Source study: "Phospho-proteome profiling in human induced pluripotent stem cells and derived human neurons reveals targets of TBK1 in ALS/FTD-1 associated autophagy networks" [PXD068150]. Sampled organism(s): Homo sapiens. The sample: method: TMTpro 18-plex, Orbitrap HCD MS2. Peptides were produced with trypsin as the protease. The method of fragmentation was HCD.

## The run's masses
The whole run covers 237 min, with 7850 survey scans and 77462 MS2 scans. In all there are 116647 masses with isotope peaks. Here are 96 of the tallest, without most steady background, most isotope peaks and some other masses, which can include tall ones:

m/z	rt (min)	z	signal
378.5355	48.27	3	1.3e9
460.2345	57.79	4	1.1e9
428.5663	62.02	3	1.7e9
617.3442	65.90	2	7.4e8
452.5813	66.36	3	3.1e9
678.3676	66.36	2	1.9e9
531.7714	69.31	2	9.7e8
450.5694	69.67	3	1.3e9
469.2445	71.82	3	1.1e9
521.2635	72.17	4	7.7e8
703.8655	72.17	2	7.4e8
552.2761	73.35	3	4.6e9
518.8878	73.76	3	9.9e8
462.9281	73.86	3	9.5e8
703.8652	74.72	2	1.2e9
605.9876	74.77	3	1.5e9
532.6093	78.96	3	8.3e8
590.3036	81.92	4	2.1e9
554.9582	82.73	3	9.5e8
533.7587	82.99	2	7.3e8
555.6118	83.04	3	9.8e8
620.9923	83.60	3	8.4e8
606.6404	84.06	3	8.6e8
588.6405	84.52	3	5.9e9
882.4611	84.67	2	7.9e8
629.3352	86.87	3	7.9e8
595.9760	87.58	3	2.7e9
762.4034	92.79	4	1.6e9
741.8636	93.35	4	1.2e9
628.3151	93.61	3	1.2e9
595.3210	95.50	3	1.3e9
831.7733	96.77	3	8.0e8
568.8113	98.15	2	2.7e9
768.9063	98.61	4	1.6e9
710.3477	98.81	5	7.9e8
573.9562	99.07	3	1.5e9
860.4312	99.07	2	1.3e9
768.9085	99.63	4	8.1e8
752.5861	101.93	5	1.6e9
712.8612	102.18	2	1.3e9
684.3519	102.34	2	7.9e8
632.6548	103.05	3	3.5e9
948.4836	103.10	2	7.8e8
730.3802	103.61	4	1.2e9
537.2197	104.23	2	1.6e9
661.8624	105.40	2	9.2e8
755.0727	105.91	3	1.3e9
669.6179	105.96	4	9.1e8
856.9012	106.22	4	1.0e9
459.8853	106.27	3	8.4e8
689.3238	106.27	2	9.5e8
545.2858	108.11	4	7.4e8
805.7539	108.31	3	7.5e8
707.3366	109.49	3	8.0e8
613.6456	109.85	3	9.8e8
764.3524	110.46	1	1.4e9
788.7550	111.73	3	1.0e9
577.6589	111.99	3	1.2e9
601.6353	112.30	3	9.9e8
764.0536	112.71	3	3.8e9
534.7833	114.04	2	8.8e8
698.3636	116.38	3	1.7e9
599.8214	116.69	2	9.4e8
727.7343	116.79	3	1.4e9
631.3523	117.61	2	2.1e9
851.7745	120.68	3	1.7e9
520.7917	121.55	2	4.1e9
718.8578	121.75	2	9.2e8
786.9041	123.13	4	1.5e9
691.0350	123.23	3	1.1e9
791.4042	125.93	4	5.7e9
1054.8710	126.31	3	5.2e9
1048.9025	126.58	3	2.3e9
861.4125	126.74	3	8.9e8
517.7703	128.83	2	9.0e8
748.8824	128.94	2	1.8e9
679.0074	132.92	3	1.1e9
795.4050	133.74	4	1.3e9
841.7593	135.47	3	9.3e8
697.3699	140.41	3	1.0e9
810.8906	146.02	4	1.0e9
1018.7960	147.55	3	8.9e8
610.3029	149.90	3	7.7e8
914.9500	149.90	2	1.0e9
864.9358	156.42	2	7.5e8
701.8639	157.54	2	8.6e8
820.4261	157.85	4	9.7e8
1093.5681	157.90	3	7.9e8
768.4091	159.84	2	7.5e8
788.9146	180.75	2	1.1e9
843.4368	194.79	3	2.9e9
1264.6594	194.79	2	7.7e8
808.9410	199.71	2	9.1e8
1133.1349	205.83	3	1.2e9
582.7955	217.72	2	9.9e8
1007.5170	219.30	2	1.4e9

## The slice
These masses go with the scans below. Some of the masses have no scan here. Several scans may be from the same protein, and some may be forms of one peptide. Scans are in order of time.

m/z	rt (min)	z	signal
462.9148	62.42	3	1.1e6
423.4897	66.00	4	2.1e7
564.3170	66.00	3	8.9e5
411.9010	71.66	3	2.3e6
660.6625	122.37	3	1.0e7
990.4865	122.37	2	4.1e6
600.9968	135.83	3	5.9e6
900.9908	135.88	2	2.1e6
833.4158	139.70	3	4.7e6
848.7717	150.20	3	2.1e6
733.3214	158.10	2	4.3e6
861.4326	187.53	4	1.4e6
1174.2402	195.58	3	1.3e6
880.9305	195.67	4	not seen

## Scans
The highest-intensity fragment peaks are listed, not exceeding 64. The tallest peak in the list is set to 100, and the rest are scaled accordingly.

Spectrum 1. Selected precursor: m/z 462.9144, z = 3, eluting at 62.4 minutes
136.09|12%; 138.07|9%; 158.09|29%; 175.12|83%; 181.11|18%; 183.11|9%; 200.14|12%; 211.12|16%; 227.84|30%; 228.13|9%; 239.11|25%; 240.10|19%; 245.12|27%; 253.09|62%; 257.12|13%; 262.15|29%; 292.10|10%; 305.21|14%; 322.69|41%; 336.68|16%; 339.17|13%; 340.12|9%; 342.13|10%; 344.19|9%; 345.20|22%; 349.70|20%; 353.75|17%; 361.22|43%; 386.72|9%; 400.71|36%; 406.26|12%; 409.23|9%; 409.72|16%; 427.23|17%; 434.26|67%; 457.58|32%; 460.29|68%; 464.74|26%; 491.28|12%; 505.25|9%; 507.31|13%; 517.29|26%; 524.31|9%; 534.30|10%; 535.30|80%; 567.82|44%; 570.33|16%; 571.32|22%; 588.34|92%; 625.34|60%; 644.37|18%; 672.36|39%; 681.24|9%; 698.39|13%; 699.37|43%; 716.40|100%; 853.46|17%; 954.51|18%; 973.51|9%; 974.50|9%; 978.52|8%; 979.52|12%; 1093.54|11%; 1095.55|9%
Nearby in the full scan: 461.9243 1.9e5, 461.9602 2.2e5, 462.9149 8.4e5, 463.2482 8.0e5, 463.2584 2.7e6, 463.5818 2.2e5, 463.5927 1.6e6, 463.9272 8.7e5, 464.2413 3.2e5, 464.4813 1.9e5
First choice: HDSPEDVK[TMTpro]R (0.98)
Protein: Stress-induced-phosphoprotein 1 (STIP1, P31948)
Assigned peaks:
136.09|12% "unassigned"; 138.07|9% "unassigned"; 158.09|29% "y_1-NH3"; 175.12|83% "y_1"; 181.11|18% "unassigned"; 183.11|9% "unassigned"; 200.14|12% "unassigned"; 211.12|16% "unassigned"; 227.84|30% "unassigned"; 228.13|9% "unassigned"; 239.11|25% "unassigned"; 240.10|19% "unassigned"; 245.12|27% "unassigned"; 253.09|62% "b_2"; 257.12|13% "unassigned"; 262.15|29% "unassigned"; 292.10|10% "unassigned"; 305.21|14% "intact tag"; 322.69|41% "unassigned"; 336.68|16% "unassigned"; 339.17|13% "unassigned"; 340.12|9% "b_3"; 342.13|10% "unassigned"; 344.19|9% "unassigned"; 345.20|22% "unassigned"; 349.70|20% "unassigned"; 353.75|17% "y_3 2+"; 361.22|43% "unassigned"; 386.72|9% "unassigned"; 400.71|36% "unassigned"; 406.26|12% "unassigned"; 409.23|9% "unassigned"; 409.72|16% "unassigned"; 427.23|17% "unassigned"; 434.26|67% "unassigned"; 457.58|32% "unassigned"; 460.29|68% "unassigned"; 464.74|26% "unassigned"; 491.28|12% "unassigned"; 505.25|9% "unassigned"; 507.31|13% "unassigned"; 517.29|26% "unassigned"; 524.31|9% "y_6 2+"; 534.30|10% "unassigned"; 535.30|80% "unassigned"; 567.82|44% "y_7 2+"; 570.33|16% "unassigned"; 571.32|22% "unassigned"; 588.34|92% "unassigned"; 625.34|60% "y_8 2+"; 644.37|18% "unassigned"; 672.36|39% "unassigned"; 681.24|9% "b_6"; 698.39|13% "unassigned"; 699.37|43% "unassigned"; 716.40|100% "unassigned"; 853.46|17% "unassigned"; 954.51|18% "unassigned"; 973.51|9% "unassigned"; 974.50|9% "unassigned"; 978.52|8% "unassigned"; 979.52|12% "unassigned"; 1093.54|11% "unassigned"; 1095.55|9% "unassigned"

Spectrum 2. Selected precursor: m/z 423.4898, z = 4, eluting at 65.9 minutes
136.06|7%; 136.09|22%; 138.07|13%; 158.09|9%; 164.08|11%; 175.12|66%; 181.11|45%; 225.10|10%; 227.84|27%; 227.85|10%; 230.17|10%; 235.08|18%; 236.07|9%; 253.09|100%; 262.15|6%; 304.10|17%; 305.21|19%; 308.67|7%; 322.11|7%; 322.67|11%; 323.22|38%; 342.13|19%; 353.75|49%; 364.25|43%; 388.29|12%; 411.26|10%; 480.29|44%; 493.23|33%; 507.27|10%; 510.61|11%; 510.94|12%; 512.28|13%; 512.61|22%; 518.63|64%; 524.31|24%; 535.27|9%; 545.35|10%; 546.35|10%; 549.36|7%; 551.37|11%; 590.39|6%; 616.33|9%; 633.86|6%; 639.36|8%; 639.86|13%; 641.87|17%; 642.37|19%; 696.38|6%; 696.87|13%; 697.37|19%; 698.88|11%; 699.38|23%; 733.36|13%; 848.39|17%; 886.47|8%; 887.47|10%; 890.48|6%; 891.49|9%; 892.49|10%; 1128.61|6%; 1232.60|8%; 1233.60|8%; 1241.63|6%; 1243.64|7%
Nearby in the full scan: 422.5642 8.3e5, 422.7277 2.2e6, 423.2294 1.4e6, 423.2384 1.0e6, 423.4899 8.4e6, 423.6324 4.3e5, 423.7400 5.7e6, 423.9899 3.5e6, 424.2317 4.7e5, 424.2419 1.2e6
Relative to scan 1, this peptide measures about 304.21 Da heavier. Shared peaks include scan 1's y_1, y_3 2+ and y_6 2+.
First choice: [TMTpro]-HDSPEDVK[TMTpro]R (0.95)
Protein: Stress-induced-phosphoprotein 1 (STIP1, P31948)
Assigned peaks:
136.06|7% "unassigned"; 136.09|22% "unassigned"; 138.07|13% "unassigned"; 158.09|9% "y_1-NH3"; 164.08|11% "unassigned"; 175.12|66% "y_1"; 181.11|45% "unassigned"; 225.10|10% "unassigned"; 227.84|27% "unassigned"; 227.85|10% "unassigned"; 230.17|10% "unassigned"; 235.08|18% "unassigned"; 236.07|9% "unassigned"; 253.09|100% "unassigned"; 262.15|6% "unassigned"; 304.10|17% "unassigned"; 305.21|19% "intact tag"; 308.67|7% "unassigned"; 322.11|7% "unassigned"; 322.67|11% "b_3 2+"; 323.22|38% "unassigned"; 342.13|19% "unassigned"; 353.75|49% "y_3 2+"; 364.25|43% "unassigned"; 388.29|12% "unassigned"; 411.26|10% "y_4 2+"; 480.29|44% "unassigned"; 493.23|33% "b_6 2+"; 507.27|10% "unassigned"; 510.61|11% "unassigned"; 510.94|12% "unassigned"; 512.28|13% "unassigned"; 512.61|22% "unassigned"; 518.63|64% "unassigned"; 524.31|24% "y_6 2+"; 535.27|9% "unassigned"; 545.35|10% "unassigned"; 546.35|10% "unassigned"; 549.36|7% "unassigned"; 551.37|11% "unassigned"; 590.39|6% "y_2-NH3"; 616.33|9% "a_3"; 633.86|6% "unassigned"; 639.36|8% "unassigned"; 639.86|13% "unassigned"; 641.87|17% "unassigned"; 642.37|19% "unassigned"; 696.38|6% "unassigned"; 696.87|13% "unassigned"; 697.37|19% "unassigned"; 698.88|11% "unassigned"; 699.38|23% "unassigned"; 733.36|13% "unassigned"; 848.39|17% "unassigned"; 886.47|8% "unassigned"; 887.47|10% "unassigned"; 890.48|6% "unassigned"; 891.49|9% "unassigned"; 892.49|10% "unassigned"; 1128.61|6% "unassigned"; 1232.60|8% "unassigned"; 1233.60|8% "unassigned"; 1241.63|6% "unassigned"; 1243.64|7% "unassigned"

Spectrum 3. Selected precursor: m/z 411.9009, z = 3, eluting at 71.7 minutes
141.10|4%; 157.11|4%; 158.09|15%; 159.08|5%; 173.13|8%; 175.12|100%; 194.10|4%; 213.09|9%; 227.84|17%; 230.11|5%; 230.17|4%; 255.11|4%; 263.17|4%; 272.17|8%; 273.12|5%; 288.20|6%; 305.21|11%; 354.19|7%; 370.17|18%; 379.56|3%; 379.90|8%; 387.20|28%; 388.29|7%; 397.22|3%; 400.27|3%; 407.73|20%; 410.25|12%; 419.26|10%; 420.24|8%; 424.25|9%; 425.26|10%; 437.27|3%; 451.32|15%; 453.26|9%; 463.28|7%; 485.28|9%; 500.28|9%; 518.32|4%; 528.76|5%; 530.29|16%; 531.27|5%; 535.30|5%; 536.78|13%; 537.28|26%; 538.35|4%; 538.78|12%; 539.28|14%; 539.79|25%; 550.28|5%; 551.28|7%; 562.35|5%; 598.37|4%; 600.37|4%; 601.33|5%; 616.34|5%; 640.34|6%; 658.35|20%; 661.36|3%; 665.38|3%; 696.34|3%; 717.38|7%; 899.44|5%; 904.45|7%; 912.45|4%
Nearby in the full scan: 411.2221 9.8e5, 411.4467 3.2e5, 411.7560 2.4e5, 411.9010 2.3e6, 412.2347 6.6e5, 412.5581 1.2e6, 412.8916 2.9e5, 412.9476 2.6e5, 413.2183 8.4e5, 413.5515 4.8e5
First choice: [TMTpro]-DRGTLPDR (0.99)
Protein: Nuclear envelope pore membrane protein POM 121C (POM121C, A8CG34)
Assigned peaks:
141.10|4% "unassigned"; 157.11|4% "y_1-H2O"; 158.09|15% "y_1-NH3"; 159.08|5% "internal GT"; 173.13|8% "unassigned"; 175.12|100% "y_1"; 194.10|4% "y_3 2+"; 213.09|9% "internal PD"; 227.84|17% "unassigned"; 230.11|5% "unassigned"; 230.17|4% "unassigned"; 255.11|4% "unassigned"; 263.17|4% "unassigned"; 272.17|8% "unassigned"; 273.12|5% "y_2-NH3"; 288.20|6% "unassigned"; 305.21|11% "intact tag"; 354.19|7% "unassigned"; 370.17|18% "y_3-NH3"; 379.56|3% "unassigned"; 379.90|8% "unassigned"; 387.20|28% "y_3"; 388.29|7% "unassigned"; 397.22|3% "unassigned"; 400.27|3% "unassigned"; 407.73|20% "y_7 2+"; 410.25|12% "unassigned"; 419.26|10% "unassigned"; 420.24|8% "b_1"; 424.25|9% "b_5 2+"; 425.26|10% "unassigned"; 437.27|3% "unassigned"; 451.32|15% "unassigned"; 453.26|9% "unassigned"; 463.28|7% "unassigned"; 485.28|9% "unassigned"; 500.28|9% "y_4"; 518.32|4% "unassigned"; 528.76|5% "unassigned"; 530.29|16% "b_7 2+"; 531.27|5% "unassigned"; 535.30|5% "unassigned"; 536.78|13% "unassigned"; 537.28|26% "unassigned"; 538.35|4% "unassigned"; 538.78|12% "unassigned"; 539.28|14% "unassigned"; 539.79|25% "unassigned"; 550.28|5% "unassigned"; 551.28|7% "unassigned"; 562.35|5% "unassigned"; 598.37|4% "unassigned"; 600.37|4% "unassigned"; 601.33|5% "y_5"; 616.34|5% "b_3-NH3"; 640.34|6% "y_6-H2O"; 658.35|20% "y_6"; 661.36|3% "unassigned"; 665.38|3% "unassigned"; 696.34|3% "unassigned"; 717.38|7% "b_4-NH3"; 899.44|5% "unassigned"; 904.45|7% "unassigned"; 912.45|4% "unassigned"

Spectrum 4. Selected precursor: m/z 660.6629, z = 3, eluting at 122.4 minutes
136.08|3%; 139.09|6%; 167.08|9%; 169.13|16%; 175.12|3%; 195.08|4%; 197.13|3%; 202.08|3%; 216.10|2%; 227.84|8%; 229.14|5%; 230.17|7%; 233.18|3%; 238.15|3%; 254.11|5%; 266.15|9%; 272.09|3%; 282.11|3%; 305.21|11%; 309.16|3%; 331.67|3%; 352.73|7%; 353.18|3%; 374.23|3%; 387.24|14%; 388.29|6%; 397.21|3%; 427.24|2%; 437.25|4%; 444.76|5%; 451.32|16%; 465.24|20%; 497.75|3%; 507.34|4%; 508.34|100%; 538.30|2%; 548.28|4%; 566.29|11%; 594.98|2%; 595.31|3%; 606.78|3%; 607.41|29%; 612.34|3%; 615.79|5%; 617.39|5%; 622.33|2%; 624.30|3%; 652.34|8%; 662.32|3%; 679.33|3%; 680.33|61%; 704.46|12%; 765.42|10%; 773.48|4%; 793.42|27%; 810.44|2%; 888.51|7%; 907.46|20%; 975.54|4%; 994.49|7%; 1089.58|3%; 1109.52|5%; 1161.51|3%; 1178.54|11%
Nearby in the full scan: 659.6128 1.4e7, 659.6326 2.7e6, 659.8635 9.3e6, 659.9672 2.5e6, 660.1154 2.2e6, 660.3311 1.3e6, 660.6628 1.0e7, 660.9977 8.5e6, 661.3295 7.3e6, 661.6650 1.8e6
First choice: [TMTpro]-C[Carbamidomethyl]TNINSDS[Phospho]PVGK[TMTpro] (0.99)
Protein: Protein aurora borealis (BORA, Q6PGQ7)
Assigned peaks:
136.08|3% "unassigned"; 139.09|6% "unassigned"; 167.08|9% "unassigned"; 169.13|16% "internal PV-CO"; 175.12|3% "unassigned"; 195.08|4% "unassigned"; 197.13|3% "internal PV"; 202.08|3% "internal NS"; 216.10|2% "internal TN"; 227.84|8% "unassigned"; 229.14|5% "unassigned"; 230.17|7% "unassigned"; 233.18|3% "unassigned"; 238.15|3% "unassigned"; 254.11|5% "unassigned"; 266.15|9% "unassigned"; 272.09|3% "unassigned"; 282.11|3% "unassigned"; 305.21|11% "intact tag"; 309.16|3% "unassigned"; 331.67|3% "unassigned"; 352.73|7% "y_4 2+"; 353.18|3% "unassigned"; 374.23|3% "unassigned"; 387.24|14% "y_5-H3PO4 2+"; 388.29|6% "unassigned"; 397.21|3% "unassigned"; 427.24|2% "unassigned"; 437.25|4% "a_1"; 444.76|5% "y_6-H3PO4 2+"; 451.32|16% "y_1"; 465.24|20% "b_1"; 497.75|3% "unassigned"; 507.34|4% "unassigned"; 508.34|100% "y_2"; 538.30|2% "a_2"; 548.28|4% "b_2-H2O"; 566.29|11% "b_2"; 594.98|2% "unassigned"; 595.31|3% "unassigned"; 606.78|3% "unassigned"; 607.41|29% "y_3"; 612.34|3% "unassigned"; 615.79|5% "unassigned"; 617.39|5% "unassigned"; 622.33|2% "unassigned"; 624.30|3% "unassigned"; 652.34|8% "a_3"; 662.32|3% "b_3-H2O"; 679.33|3% "unassigned"; 680.33|61% "b_3"; 704.46|12% "y_4"; 765.42|10% "a_4"; 773.48|4% "y_5-H3PO4"; 793.42|27% "b_4"; 810.44|2% "unassigned"; 888.51|7% "y_6-H3PO4"; 907.46|20% "b_5"; 975.54|4% "y_7-H3PO4"; 994.49|7% "b_6"; 1089.58|3% "y_8-H3PO4"; 1109.52|5% "b_7"; 1161.51|3% "unassigned"; 1178.54|11% "b_8-H3PO4"

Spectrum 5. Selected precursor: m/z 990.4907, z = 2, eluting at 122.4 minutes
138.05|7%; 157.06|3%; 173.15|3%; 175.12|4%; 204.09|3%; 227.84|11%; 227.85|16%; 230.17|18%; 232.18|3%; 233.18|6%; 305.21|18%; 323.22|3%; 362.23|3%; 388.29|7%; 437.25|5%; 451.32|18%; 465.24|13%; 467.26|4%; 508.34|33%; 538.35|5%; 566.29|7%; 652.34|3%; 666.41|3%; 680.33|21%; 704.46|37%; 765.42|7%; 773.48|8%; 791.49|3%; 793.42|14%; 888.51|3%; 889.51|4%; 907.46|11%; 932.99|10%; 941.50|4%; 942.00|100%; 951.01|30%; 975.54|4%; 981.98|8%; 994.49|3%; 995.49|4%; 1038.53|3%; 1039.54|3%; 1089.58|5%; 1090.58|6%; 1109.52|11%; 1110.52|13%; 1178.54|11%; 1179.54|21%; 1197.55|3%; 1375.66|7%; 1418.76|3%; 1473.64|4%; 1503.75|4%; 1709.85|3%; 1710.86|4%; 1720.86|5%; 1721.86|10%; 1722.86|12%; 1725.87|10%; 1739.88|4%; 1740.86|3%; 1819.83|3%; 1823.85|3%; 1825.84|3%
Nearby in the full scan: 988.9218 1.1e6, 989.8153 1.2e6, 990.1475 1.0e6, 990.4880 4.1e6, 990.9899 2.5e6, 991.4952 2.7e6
The same neutral mass as scan 4, in a different charge state and at about the same time. Recurring here: scan 4's b_3, b_4, b_5, b_6, b_7, y_1, y_2 and y_4.
First choice: [TMTpro]-C[Carbamidomethyl]TNINSDS[Phospho]PVGK[TMTpro] (0.99)
Protein: Protein aurora borealis (BORA, Q6PGQ7)
Assigned peaks:
138.05|7% "unassigned"; 157.06|3% "unassigned"; 173.15|3% "unassigned"; 175.12|4% "unassigned"; 204.09|3% "unassigned"; 227.84|11% "unassigned"; 227.85|16% "unassigned"; 230.17|18% "unassigned"; 232.18|3% "unassigned"; 233.18|6% "unassigned"; 305.21|18% "intact tag"; 323.22|3% "unassigned"; 362.23|3% "unassigned"; 388.29|7% "unassigned"; 437.25|5% "a_1"; 451.32|18% "y_1"; 465.24|13% "b_1"; 467.26|4% "unassigned"; 508.34|33% "y_2"; 538.35|5% "unassigned"; 566.29|7% "b_2"; 652.34|3% "a_3"; 666.41|3% "unassigned"; 680.33|21% "b_3"; 704.46|37% "y_4"; 765.42|7% "a_4"; 773.48|8% "y_5-H3PO4"; 791.49|3% "unassigned"; 793.42|14% "b_4"; 888.51|3% "y_6-H3PO4"; 889.51|4% "unassigned"; 907.46|11% "b_5"; 932.99|10% "unassigned"; 941.50|4% "precursor-H3PO4 2+"; 942.00|100% "unassigned"; 951.01|30% "unassigned"; 975.54|4% "y_7-H3PO4"; 981.98|8% "unassigned"; 994.49|3% "b_6"; 995.49|4% "b_6 13C"; 1038.53|3% "unassigned"; 1039.54|3% "unassigned"; 1089.58|5% "y_8-H3PO4"; 1090.58|6% "y_8-H3PO4 13C"; 1109.52|11% "b_7"; 1110.52|13% "b_7 13C"; 1178.54|11% "b_8-H3PO4"; 1179.54|21% "unassigned"; 1197.55|3% "unassigned"; 1375.66|7% "unassigned"; 1418.76|3% "unassigned"; 1473.64|4% "unassigned"; 1503.75|4% "unassigned"; 1709.85|3% "unassigned"; 1710.86|4% "unassigned"; 1720.86|5% "unassigned"; 1721.86|10% "unassigned"; 1722.86|12% "unassigned"; 1725.87|10% "unassigned"; 1739.88|4% "unassigned"; 1740.86|3% "unassigned"; 1819.83|3% "unassigned"; 1823.85|3% "unassigned"; 1825.84|3% "unassigned"

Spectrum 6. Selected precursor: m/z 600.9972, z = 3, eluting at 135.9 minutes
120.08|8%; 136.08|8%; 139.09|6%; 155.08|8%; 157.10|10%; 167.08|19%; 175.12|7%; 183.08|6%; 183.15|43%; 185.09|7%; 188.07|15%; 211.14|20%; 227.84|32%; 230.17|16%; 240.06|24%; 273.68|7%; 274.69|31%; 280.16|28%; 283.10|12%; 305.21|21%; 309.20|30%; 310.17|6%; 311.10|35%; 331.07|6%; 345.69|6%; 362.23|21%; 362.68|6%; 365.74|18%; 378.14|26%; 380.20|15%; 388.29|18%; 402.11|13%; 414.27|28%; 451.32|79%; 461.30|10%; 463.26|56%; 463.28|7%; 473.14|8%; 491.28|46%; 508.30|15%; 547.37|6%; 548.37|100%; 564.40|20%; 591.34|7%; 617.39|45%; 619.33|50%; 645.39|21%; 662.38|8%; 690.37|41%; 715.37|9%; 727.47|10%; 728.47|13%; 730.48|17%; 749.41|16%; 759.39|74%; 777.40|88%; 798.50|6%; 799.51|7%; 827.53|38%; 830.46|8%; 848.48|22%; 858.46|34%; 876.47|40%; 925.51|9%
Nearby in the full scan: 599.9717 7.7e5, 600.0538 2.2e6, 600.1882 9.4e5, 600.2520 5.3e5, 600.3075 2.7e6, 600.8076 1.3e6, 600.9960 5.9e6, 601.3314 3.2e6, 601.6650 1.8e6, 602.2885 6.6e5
First choice: [TMTpro]-GEQASVPLS[Phospho]PK[TMTpro] (0.99)
Protein: Huntingtin (HTT, P42858)
Assigned peaks:
120.08|8% "unassigned"; 136.08|8% "unassigned"; 139.09|6% "unassigned"; 155.08|8% "unassigned"; 157.10|10% "unassigned"; 167.08|19% "unassigned"; 175.12|7% "unassigned"; 183.08|6% "unassigned"; 183.15|43% "internal PL-CO"; 185.09|7% "unassigned"; 188.07|15% "unassigned"; 211.14|20% "internal PL"; 227.84|32% "unassigned"; 230.17|16% "unassigned"; 240.06|24% "unassigned"; 273.68|7% "unassigned"; 274.69|31% "y_2 2+"; 280.16|28% "unassigned"; 283.10|12% "unassigned"; 305.21|21% "intact tag"; 309.20|30% "y_3-H3PO4 2+"; 310.17|6% "unassigned"; 311.10|35% "unassigned"; 331.07|6% "unassigned"; 345.69|6% "unassigned"; 362.23|21% "b_1"; 362.68|6% "unassigned"; 365.74|18% "y_4-H3PO4 2+"; 378.14|26% "internal PLS[Phospho]"; 380.20|15% "unassigned"; 388.29|18% "unassigned"; 402.11|13% "unassigned"; 414.27|28% "y_5-H3PO4 2+"; 451.32|79% "y_1"; 461.30|10% "unassigned"; 463.26|56% "y_5 2+"; 463.28|7% "a_2"; 473.14|8% "unassigned"; 491.28|46% "b_2"; 508.30|15% "unassigned"; 547.37|6% "unassigned"; 548.37|100% "y_2"; 564.40|20% "unassigned"; 591.34|7% "a_3"; 617.39|45% "y_3-H3PO4"; 619.33|50% "b_3"; 645.39|21% "unassigned"; 662.38|8% "a_4"; 690.37|41% "b_4"; 715.37|9% "y_3"; 727.47|10% "unassigned"; 728.47|13% "unassigned"; 730.48|17% "y_4-H3PO4"; 749.41|16% "a_5"; 759.39|74% "b_5-H2O"; 777.40|88% "b_5"; 798.50|6% "unassigned"; 799.51|7% "unassigned"; 827.53|38% "y_5-H3PO4"; 830.46|8% "unassigned"; 848.48|22% "a_6"; 858.46|34% "b_6-H2O"; 876.47|40% "b_6"; 925.51|9% "y_5"

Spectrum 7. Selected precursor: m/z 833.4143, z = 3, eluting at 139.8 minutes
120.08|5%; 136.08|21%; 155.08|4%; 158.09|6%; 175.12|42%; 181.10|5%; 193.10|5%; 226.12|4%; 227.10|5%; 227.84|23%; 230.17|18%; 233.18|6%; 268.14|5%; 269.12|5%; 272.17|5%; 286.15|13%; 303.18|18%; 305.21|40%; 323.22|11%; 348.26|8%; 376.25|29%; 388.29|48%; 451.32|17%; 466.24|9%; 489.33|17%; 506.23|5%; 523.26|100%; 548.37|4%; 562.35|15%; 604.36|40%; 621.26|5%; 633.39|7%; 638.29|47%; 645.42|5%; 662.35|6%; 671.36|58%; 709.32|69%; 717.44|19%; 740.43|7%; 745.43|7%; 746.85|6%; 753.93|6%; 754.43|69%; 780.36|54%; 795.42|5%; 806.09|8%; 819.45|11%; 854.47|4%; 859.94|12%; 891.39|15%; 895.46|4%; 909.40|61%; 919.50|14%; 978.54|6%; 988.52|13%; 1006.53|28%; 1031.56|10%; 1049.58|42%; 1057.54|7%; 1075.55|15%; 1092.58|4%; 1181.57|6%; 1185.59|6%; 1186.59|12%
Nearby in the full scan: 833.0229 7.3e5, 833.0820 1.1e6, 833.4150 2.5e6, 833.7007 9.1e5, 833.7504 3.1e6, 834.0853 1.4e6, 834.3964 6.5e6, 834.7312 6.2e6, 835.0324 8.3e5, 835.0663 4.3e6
First choice: [TMTpro]-ALDLDSSC[Trioxidation]K[TMTpro]EAADGYQR (0.90)
Protein: Stress-induced-phosphoprotein 1 (STIP1, P31948)
Assigned peaks:
120.08|5% "unassigned"; 136.08|21% "Imm-Y"; 155.08|4% "unassigned"; 158.09|6% "y_1-NH3"; 175.12|42% "y_1"; 181.10|5% "unassigned"; 193.10|5% "unassigned"; 226.12|4% "unassigned"; 227.10|5% "unassigned"; 227.84|23% "unassigned"; 230.17|18% "unassigned"; 233.18|6% "unassigned"; 268.14|5% "unassigned"; 269.12|5% "unassigned"; 272.17|5% "unassigned"; 286.15|13% "y_2-NH3"; 303.18|18% "y_2"; 305.21|40% "intact tag"; 323.22|11% "unassigned"; 348.26|8% "a_1"; 376.25|29% "b_1"; 388.29|48% "unassigned"; 451.32|17% "unassigned"; 466.24|9% "y_3"; 489.33|17% "b_2"; 506.23|5% "y_4-NH3"; 523.26|100% "y_4"; 548.37|4% "unassigned"; 562.35|15% "internal K[TMTpro]E"; 604.36|40% "b_3"; 621.26|5% "y_5-NH3"; 633.39|7% "internal K[TMTpro]EA"; 638.29|47% "y_5"; 645.42|5% "unassigned"; 662.35|6% "y_9-H2O 2+"; 671.36|58% "y_9 2+"; 709.32|69% "y_6"; 717.44|19% "b_4"; 740.43|7% "unassigned"; 745.43|7% "unassigned"; 746.85|6% "y_10 2+"; 753.93|6% "unassigned"; 754.43|69% "unassigned"; 780.36|54% "y_7"; 795.42|5% "b_9 2+"; 806.09|8% "unassigned"; 819.45|11% "unassigned"; 854.47|4% "unassigned"; 859.94|12% "b_10 2+"; 891.39|15% "y_13 2+"; 895.46|4% "b_11 2+"; 909.40|61% "y_8"; 919.50|14% "b_6"; 978.54|6% "a_7"; 988.52|13% "b_7-H2O"; 1006.53|28% "b_7"; 1031.56|10% "unassigned"; 1049.58|42% "unassigned"; 1057.54|7% "unassigned"; 1075.55|15% "unassigned"; 1092.58|4% "unassigned"; 1181.57|6% "unassigned"; 1185.59|6% "unassigned"; 1186.59|12% "unassigned"

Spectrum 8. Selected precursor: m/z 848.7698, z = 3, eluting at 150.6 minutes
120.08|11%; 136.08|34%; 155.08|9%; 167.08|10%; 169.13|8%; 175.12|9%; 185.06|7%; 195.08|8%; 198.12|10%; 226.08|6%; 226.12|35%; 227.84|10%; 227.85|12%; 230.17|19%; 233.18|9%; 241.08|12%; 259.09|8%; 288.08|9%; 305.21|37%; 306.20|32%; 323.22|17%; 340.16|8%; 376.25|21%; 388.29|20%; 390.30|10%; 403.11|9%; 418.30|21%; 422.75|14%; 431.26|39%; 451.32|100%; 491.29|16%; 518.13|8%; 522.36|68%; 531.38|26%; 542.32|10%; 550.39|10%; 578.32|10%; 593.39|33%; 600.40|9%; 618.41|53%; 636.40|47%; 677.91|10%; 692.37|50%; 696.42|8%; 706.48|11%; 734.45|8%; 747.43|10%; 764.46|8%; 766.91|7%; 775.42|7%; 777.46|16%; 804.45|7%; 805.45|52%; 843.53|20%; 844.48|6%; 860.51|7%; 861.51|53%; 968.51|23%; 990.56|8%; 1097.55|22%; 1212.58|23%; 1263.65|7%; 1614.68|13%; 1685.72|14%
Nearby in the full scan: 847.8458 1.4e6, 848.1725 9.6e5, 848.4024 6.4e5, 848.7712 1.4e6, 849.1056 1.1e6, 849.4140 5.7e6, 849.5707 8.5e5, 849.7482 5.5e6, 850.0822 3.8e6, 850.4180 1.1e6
First choice: [TMTpro]-LLSPQM[Oxidation]SGEEEDSDLAAK[TMTpro] (0.99)
Protein: Huntingtin (HTT, P42858)
Assigned peaks:
120.08|11% "unassigned"; 136.08|34% "unassigned"; 155.08|9% "unassigned"; 167.08|10% "unassigned"; 169.13|8% "unassigned"; 175.12|9% "unassigned"; 185.06|7% "unassigned"; 195.08|8% "unassigned"; 198.12|10% "unassigned"; 226.08|6% "unassigned"; 226.12|35% "unassigned"; 227.84|10% "unassigned"; 227.85|12% "unassigned"; 230.17|19% "unassigned"; 233.18|9% "unassigned"; 241.08|12% "unassigned"; 259.09|8% "unassigned"; 288.08|9% "unassigned"; 305.21|37% "intact tag"; 306.20|32% "unassigned"; 323.22|17% "unassigned"; 340.16|8% "unassigned"; 376.25|21% "unassigned"; 388.29|20% "unassigned"; 390.30|10% "a_1"; 403.11|9% "unassigned"; 418.30|21% "b_1"; 422.75|14% "unassigned"; 431.26|39% "unassigned"; 451.32|100% "y_1"; 491.29|16% "unassigned"; 518.13|8% "unassigned"; 522.36|68% "y_2"; 531.38|26% "b_2"; 542.32|10% "unassigned"; 550.39|10% "unassigned"; 578.32|10% "unassigned"; 593.39|33% "y_3"; 600.40|9% "b_3-H2O"; 618.41|53% "b_3"; 636.40|47% "unassigned"; 677.91|10% "unassigned"; 692.37|50% "unassigned"; 696.42|8% "unassigned"; 706.48|11% "y_4"; 734.45|8% "unassigned"; 747.43|10% "unassigned"; 764.46|8% "unassigned"; 766.91|7% "unassigned"; 775.42|7% "unassigned"; 777.46|16% "unassigned"; 804.45|7% "unassigned"; 805.45|52% "unassigned"; 843.53|20% "b_5"; 844.48|6% "unassigned"; 860.51|7% "unassigned"; 861.51|53% "unassigned"; 968.51|23% "unassigned"; 990.56|8% "b_6"; 1097.55|22% "unassigned"; 1212.58|23% "unassigned"; 1263.65|7% "b_9"; 1614.68|13% "unassigned"; 1685.72|14% "unassigned"

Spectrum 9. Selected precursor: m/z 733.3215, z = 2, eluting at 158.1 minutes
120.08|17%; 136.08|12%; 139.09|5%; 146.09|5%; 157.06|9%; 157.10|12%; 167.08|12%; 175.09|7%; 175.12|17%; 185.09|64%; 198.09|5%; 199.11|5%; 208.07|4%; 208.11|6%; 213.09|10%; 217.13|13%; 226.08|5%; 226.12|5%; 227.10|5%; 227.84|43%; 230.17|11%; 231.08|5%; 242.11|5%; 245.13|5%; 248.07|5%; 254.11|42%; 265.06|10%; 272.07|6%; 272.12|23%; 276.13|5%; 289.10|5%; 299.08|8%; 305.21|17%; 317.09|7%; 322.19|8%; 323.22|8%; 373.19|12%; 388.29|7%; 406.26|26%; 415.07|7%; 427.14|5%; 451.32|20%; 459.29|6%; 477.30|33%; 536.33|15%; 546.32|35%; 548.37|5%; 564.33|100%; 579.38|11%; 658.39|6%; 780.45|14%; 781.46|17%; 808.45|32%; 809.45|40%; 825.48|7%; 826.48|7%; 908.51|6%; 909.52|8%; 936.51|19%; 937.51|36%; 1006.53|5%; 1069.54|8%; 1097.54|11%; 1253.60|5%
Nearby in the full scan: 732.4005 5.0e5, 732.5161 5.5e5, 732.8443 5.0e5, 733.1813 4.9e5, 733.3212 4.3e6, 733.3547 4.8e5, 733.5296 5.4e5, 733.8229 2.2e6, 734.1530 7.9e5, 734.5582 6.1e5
First choice: [TMTpro]-TASPFQC[Carbamidomethyl]SS[Phospho]P (0.95) or [TMTpro]-TASPFQC[Carbamidomethyl]S[Phospho]SP (0.05)
The doubt is over which residue is modified.
Protein: Protein aurora borealis (BORA, Q6PGQ7)
Assigned peaks for the leading candidate:
120.08|17% "Imm-F"; 136.08|12% "unassigned"; 139.09|5% "unassigned"; 146.09|5% "unassigned"; 157.06|9% "unassigned"; 157.10|12% "unassigned"; 167.08|12% "unassigned"; 175.09|7% "unassigned"; 175.12|17% "unassigned"; 185.09|64% "y_2-H3PO4"; 198.09|5% "unassigned"; 199.11|5% "unassigned"; 208.07|4% "unassigned"; 208.11|6% "unassigned"; 213.09|10% "unassigned"; 217.13|13% "internal PF-CO"; 226.08|5% "unassigned"; 226.12|5% "unassigned"; 227.10|5% "unassigned"; 227.84|43% "unassigned"; 230.17|11% "unassigned"; 231.08|5% "unassigned"; 242.11|5% "unassigned"; 245.13|5% "internal PF"; 248.07|5% "internal C[Carbamidomethyl]S"; 254.11|42% "unassigned"; 265.06|10% "y_2-H2O"; 272.07|6% "unassigned"; 272.12|23% "y_3-H3PO4"; 276.13|5% "internal FQ"; 289.10|5% "internal QC[Carbamidomethyl]"; 299.08|8% "unassigned"; 305.21|17% "intact tag"; 317.09|7% "unassigned"; 322.19|8% "unassigned"; 323.22|8% "unassigned"; 373.19|12% "internal PFQ"; 388.29|7% "unassigned"; 406.26|26% "b_1"; 415.07|7% "internal C[Carbamidomethyl]SS[Phospho]"; 427.14|5% "unassigned"; 451.32|20% "unassigned"; 459.29|6% "b_2-H2O"; 477.30|33% "b_2"; 536.33|15% "a_3"; 546.32|35% "b_3-H2O"; 548.37|5% "unassigned"; 564.33|100% "b_3"; 579.38|11% "unassigned"; 658.39|6% "unassigned"; 780.45|14% "a_5"; 781.46|17% "unassigned"; 808.45|32% "b_5"; 809.45|40% "unassigned"; 825.48|7% "unassigned"; 826.48|7% "unassigned"; 908.51|6% "a_6"; 909.52|8% "unassigned"; 936.51|19% "b_6"; 937.51|36% "unassigned"; 1006.53|5% "unassigned"; 1069.54|8% "unassigned"; 1097.54|11% "unassigned"; 1253.60|5% "unassigned"

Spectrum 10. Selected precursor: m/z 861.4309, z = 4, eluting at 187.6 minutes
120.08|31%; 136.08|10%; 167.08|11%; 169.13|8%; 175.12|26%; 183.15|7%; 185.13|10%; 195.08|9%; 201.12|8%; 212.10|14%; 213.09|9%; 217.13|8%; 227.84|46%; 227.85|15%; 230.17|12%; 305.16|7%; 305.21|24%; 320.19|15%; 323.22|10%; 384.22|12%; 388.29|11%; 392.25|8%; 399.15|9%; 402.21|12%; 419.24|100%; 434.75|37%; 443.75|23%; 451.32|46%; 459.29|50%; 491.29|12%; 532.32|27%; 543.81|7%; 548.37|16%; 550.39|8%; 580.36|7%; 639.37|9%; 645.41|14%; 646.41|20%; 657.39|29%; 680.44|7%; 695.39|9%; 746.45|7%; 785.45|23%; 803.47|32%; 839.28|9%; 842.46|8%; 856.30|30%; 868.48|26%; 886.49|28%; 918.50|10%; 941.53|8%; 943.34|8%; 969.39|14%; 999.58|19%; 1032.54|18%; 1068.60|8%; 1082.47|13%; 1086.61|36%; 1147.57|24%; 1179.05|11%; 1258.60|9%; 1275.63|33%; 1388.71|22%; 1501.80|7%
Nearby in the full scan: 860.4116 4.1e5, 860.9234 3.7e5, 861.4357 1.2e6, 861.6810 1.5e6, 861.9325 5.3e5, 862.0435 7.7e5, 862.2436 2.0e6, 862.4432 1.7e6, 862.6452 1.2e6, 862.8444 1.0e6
First choice: [TMTpro]-PGPTQTLSPNGENNNDIIQDNN[Deamidated]GTIIPFR as its M+1 isotope (0.90)
Protein: Microtubule-associated protein RP/EB family member 2 (MAPRE2, Q15555)
Assigned peaks:
120.08|31% "Imm-F"; 136.08|10% "unassigned"; 167.08|11% "unassigned"; 169.13|8% "unassigned"; 175.12|26% "y_1"; 183.15|7% "unassigned"; 185.13|10% "unassigned"; 195.08|9% "unassigned"; 201.12|8% "internal LS"; 212.10|14% "internal PN"; 213.09|9% "unassigned"; 217.13|8% "unassigned"; 227.84|46% "unassigned"; 227.85|15% "unassigned"; 230.17|12% "unassigned"; 305.16|7% "y_2-NH3"; 305.21|24% "intact tag"; 320.19|15% "unassigned"; 323.22|10% "unassigned"; 384.22|12% "unassigned"; 388.29|11% "unassigned"; 392.25|8% "unassigned"; 399.15|9% "unassigned"; 402.21|12% "y_3-NH3"; 419.24|100% "y_3"; 434.75|37% "unassigned"; 443.75|23% "unassigned"; 451.32|46% "unassigned"; 459.29|50% "b_2"; 491.29|12% "unassigned"; 532.32|27% "y_4"; 543.81|7% "unassigned"; 548.37|16% "unassigned"; 550.39|8% "unassigned"; 580.36|7% "unassigned"; 639.37|9% "b_4-H2O"; 645.41|14% "y_5"; 646.41|20% "y_5 13C"; 657.39|29% "b_4"; 680.44|7% "unassigned"; 695.39|9% "unassigned"; 746.45|7% "y_6"; 785.45|23% "b_5"; 803.47|32% "y_7"; 839.28|9% "unassigned"; 842.46|8% "unassigned"; 856.30|30% "unassigned"; 868.48|26% "b_6-H2O"; 886.49|28% "b_6"; 918.50|10% "y_8"; 941.53|8% "unassigned"; 943.34|8% "unassigned"; 969.39|14% "unassigned"; 999.58|19% "b_7"; 1032.54|18% "y_9"; 1068.60|8% "b_8-H2O"; 1082.47|13% "unassigned"; 1086.61|36% "b_8"; 1147.57|24% "y_10"; 1179.05|11% "unassigned"; 1258.60|9% "y_11-NH3"; 1275.63|33% "y_11"; 1388.71|22% "y_12"; 1501.80|7% "y_13"

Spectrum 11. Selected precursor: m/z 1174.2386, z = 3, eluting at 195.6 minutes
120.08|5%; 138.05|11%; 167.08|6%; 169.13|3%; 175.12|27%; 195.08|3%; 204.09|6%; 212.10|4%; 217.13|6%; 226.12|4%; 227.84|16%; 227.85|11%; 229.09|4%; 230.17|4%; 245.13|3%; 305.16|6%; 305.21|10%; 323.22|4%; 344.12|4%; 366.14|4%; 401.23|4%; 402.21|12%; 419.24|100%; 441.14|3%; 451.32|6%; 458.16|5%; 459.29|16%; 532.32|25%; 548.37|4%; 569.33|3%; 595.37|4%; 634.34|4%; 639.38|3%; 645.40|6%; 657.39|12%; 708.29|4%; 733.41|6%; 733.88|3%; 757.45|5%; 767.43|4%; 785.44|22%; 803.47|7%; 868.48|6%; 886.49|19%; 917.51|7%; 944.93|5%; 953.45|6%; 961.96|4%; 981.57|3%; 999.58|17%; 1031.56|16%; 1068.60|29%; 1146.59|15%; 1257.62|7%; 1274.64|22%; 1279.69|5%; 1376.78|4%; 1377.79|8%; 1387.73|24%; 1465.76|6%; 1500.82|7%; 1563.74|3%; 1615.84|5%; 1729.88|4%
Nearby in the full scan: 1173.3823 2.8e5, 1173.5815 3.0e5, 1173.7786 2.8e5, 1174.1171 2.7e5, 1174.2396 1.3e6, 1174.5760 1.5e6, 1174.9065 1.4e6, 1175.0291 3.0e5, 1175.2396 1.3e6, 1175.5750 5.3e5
First choice: [TMTpro]-PGPTQTLS[Phospho]PNGENNNDIIQDNNGTIIPFR (0.98)
Protein: Microtubule-associated protein RP/EB family member 2 (MAPRE2, Q15555)
Assigned peaks:
120.08|5% "Imm-F"; 138.05|11% "unassigned"; 167.08|6% "unassigned"; 169.13|3% "unassigned"; 175.12|27% "y_1"; 195.08|3% "unassigned"; 204.09|6% "unassigned"; 212.10|4% "internal PN"; 217.13|6% "internal PF-CO"; 226.12|4% "unassigned"; 227.84|16% "unassigned"; 227.85|11% "unassigned"; 229.09|4% "internal NN"; 230.17|4% "unassigned"; 245.13|3% "internal PF"; 305.16|6% "y_2-NH3"; 305.21|10% "intact tag"; 323.22|4% "unassigned"; 344.12|4% "internal NND"; 366.14|4% "unassigned"; 401.23|4% "y_3-H2O"; 402.21|12% "y_3-NH3"; 419.24|100% "y_3"; 441.14|3% "unassigned"; 451.32|6% "unassigned"; 458.16|5% "internal NNND"; 459.29|16% "b_2"; 532.32|25% "y_4"; 548.37|4% "unassigned"; 569.33|3% "unassigned"; 595.37|4% "unassigned"; 634.34|4% "unassigned"; 639.38|3% "b_4-H2O"; 645.40|6% "y_5"; 657.39|12% "b_4"; 708.29|4% "internal PTQTLS[Phospho]"; 733.41|6% "unassigned"; 733.88|3% "unassigned"; 757.45|5% "a_5"; 767.43|4% "b_5-H2O"; 785.44|22% "b_5"; 803.47|7% "y_7"; 868.48|6% "b_6-H2O"; 886.49|19% "b_6"; 917.51|7% "y_8"; 944.93|5% "unassigned"; 953.45|6% "unassigned"; 961.96|4% "unassigned"; 981.57|3% "b_7-H2O"; 999.58|17% "b_7"; 1031.56|16% "y_9"; 1068.60|29% "b_8-H3PO4"; 1146.59|15% "y_10"; 1257.62|7% "y_11-NH3"; 1274.64|22% "y_11"; 1279.69|5% "b_10-H3PO4"; 1376.78|4% "unassigned"; 1377.79|8% "unassigned"; 1387.73|24% "y_12"; 1465.76|6% "b_12-H3PO4"; 1500.82|7% "y_13"; 1563.74|3% "b_12"; 1615.84|5% "y_14"; 1729.88|4% "y_15"

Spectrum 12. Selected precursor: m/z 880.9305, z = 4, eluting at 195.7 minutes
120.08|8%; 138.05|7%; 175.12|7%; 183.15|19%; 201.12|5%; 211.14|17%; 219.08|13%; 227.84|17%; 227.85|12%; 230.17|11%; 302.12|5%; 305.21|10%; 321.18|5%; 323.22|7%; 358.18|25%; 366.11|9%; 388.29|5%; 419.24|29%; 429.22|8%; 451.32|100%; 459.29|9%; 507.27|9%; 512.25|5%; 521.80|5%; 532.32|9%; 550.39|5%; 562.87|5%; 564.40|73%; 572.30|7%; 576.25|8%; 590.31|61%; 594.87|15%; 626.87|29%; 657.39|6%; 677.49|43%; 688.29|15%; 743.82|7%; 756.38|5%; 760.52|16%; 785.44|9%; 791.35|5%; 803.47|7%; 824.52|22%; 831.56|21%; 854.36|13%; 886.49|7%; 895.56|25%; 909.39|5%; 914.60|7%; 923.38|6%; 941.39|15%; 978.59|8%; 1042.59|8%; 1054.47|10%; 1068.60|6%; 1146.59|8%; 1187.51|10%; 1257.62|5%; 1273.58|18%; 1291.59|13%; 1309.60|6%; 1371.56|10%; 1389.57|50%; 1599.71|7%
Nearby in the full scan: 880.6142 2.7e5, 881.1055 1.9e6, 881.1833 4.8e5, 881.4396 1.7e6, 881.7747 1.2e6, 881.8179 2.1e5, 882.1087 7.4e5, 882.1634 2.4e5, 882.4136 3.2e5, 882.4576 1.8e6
The same neutral mass as scan 11, in a different charge state and at about the same time. Shared peaks include that scan's b_4, b_5, b_6, y_1, y_3, y_4, y_7 and y_10.
First choice: [TMTpro]-PGPTQTLS[Phospho]PNGENNNDIIQDNNGTIIPFR (0.90)
Protein: Microtubule-associated protein RP/EB family member 2 (MAPRE2, Q15555)
Assigned peaks:
120.08|8% "Imm-F"; 138.05|7% "unassigned"; 175.12|7% "y_1"; 183.15|19% "unassigned"; 201.12|5% "unassigned"; 211.14|17% "unassigned"; 219.08|13% "unassigned"; 227.84|17% "unassigned"; 227.85|12% "unassigned"; 230.17|11% "unassigned"; 302.12|5% "unassigned"; 305.21|10% "intact tag"; 321.18|5% "unassigned"; 323.22|7% "unassigned"; 358.18|25% "unassigned"; 366.11|9% "unassigned"; 388.29|5% "unassigned"; 419.24|29% "y_3"; 429.22|8% "unassigned"; 451.32|100% "unassigned"; 459.29|9% "b_2"; 507.27|9% "unassigned"; 512.25|5% "unassigned"; 521.80|5% "unassigned"; 532.32|9% "y_4"; 550.39|5% "unassigned"; 562.87|5% "unassigned"; 564.40|73% "unassigned"; 572.30|7% "unassigned"; 576.25|8% "unassigned"; 590.31|61% "unassigned"; 594.87|15% "unassigned"; 626.87|29% "unassigned"; 657.39|6% "b_4"; 677.49|43% "unassigned"; 688.29|15% "unassigned"; 743.82|7% "unassigned"; 756.38|5% "unassigned"; 760.52|16% "unassigned"; 785.44|9% "b_5"; 791.35|5% "unassigned"; 803.47|7% "y_7"; 824.52|22% "unassigned"; 831.56|21% "unassigned"; 854.36|13% "unassigned"; 886.49|7% "b_6"; 895.56|25% "unassigned"; 909.39|5% "unassigned"; 914.60|7% "unassigned"; 923.38|6% "unassigned"; 941.39|15% "unassigned"; 978.59|8% "unassigned"; 1042.59|8% "unassigned"; 1054.47|10% "unassigned"; 1068.60|6% "b_8-H3PO4"; 1146.59|8% "y_10"; 1187.51|10% "unassigned"; 1257.62|5% "y_11-NH3"; 1273.58|18% "unassigned"; 1291.59|13% "unassigned"; 1309.60|6% "y_23-NH3 2+"; 1371.56|10% "unassigned"; 1389.57|50% "unassigned"; 1599.71|7% "unassigned"

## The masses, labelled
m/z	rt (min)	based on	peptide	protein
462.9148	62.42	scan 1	HDSPEDVK[TMTpro]R	STIP1
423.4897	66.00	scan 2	[TMTpro]-HDSPEDVK[TMTpro]R	STIP1
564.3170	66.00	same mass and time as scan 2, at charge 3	[TMTpro]-HDSPEDVK[TMTpro]R	STIP1
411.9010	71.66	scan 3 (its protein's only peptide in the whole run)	[TMTpro]-DRGTLPDR	POM121C (rests on one peptide)
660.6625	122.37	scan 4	[TMTpro]-C[Carbamidomethyl]TNINSDS[Phospho]PVGK[TMTpro]	BORA
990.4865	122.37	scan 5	[TMTpro]-C[Carbamidomethyl]TNINSDS[Phospho]PVGK[TMTpro]	BORA
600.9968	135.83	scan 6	[TMTpro]-GEQASVPLS[Phospho]PK[TMTpro]	HTT
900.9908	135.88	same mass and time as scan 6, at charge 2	[TMTpro]-GEQASVPLS[Phospho]PK[TMTpro]	HTT
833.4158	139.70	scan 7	[TMTpro]-ALDLDSSC[Trioxidation]K[TMTpro]EAADGYQR	STIP1
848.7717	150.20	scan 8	[TMTpro]-LLSPQM[Oxidation]SGEEEDSDLAAK[TMTpro]	HTT
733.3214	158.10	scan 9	[TMTpro]-TASPFQC[Carbamidomethyl]SS[Phospho]P (site uncertain)	BORA
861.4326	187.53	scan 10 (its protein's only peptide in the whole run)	[TMTpro]-PGPTQTLSPNGENNNDIIQDNN[Deamidated]GTIIPFR as its M+1 isotope	MAPRE2 (rests on one peptide)
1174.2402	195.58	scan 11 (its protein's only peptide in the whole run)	[TMTpro]-PGPTQTLS[Phospho]PNGENNNDIIQDNNGTIIPFR	MAPRE2 (rests on one peptide)
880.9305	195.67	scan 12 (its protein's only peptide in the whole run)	[TMTpro]-PGPTQTLS[Phospho]PNGENNNDIIQDNNGTIIPFR	MAPRE2 (rests on one peptide)

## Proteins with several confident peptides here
- Scans 1, 2 and 7: 2 peptides of Stress-induced-phosphoprotein 1 (STIP1, P31948). These scans cover residues 454-470 and 479-487 of its 543 residues.
- Scans 4, 5 and 9: 2 peptides of Protein aurora borealis (BORA, Q6PGQ7). These scans cover residues 130-141 and 550-559 of its 559 residues.
- Scans 6 and 8: 2 peptides of Huntingtin (HTT, P42858). These scans cover residues 1191-1201 and 1868-1885 of its 3142 residues.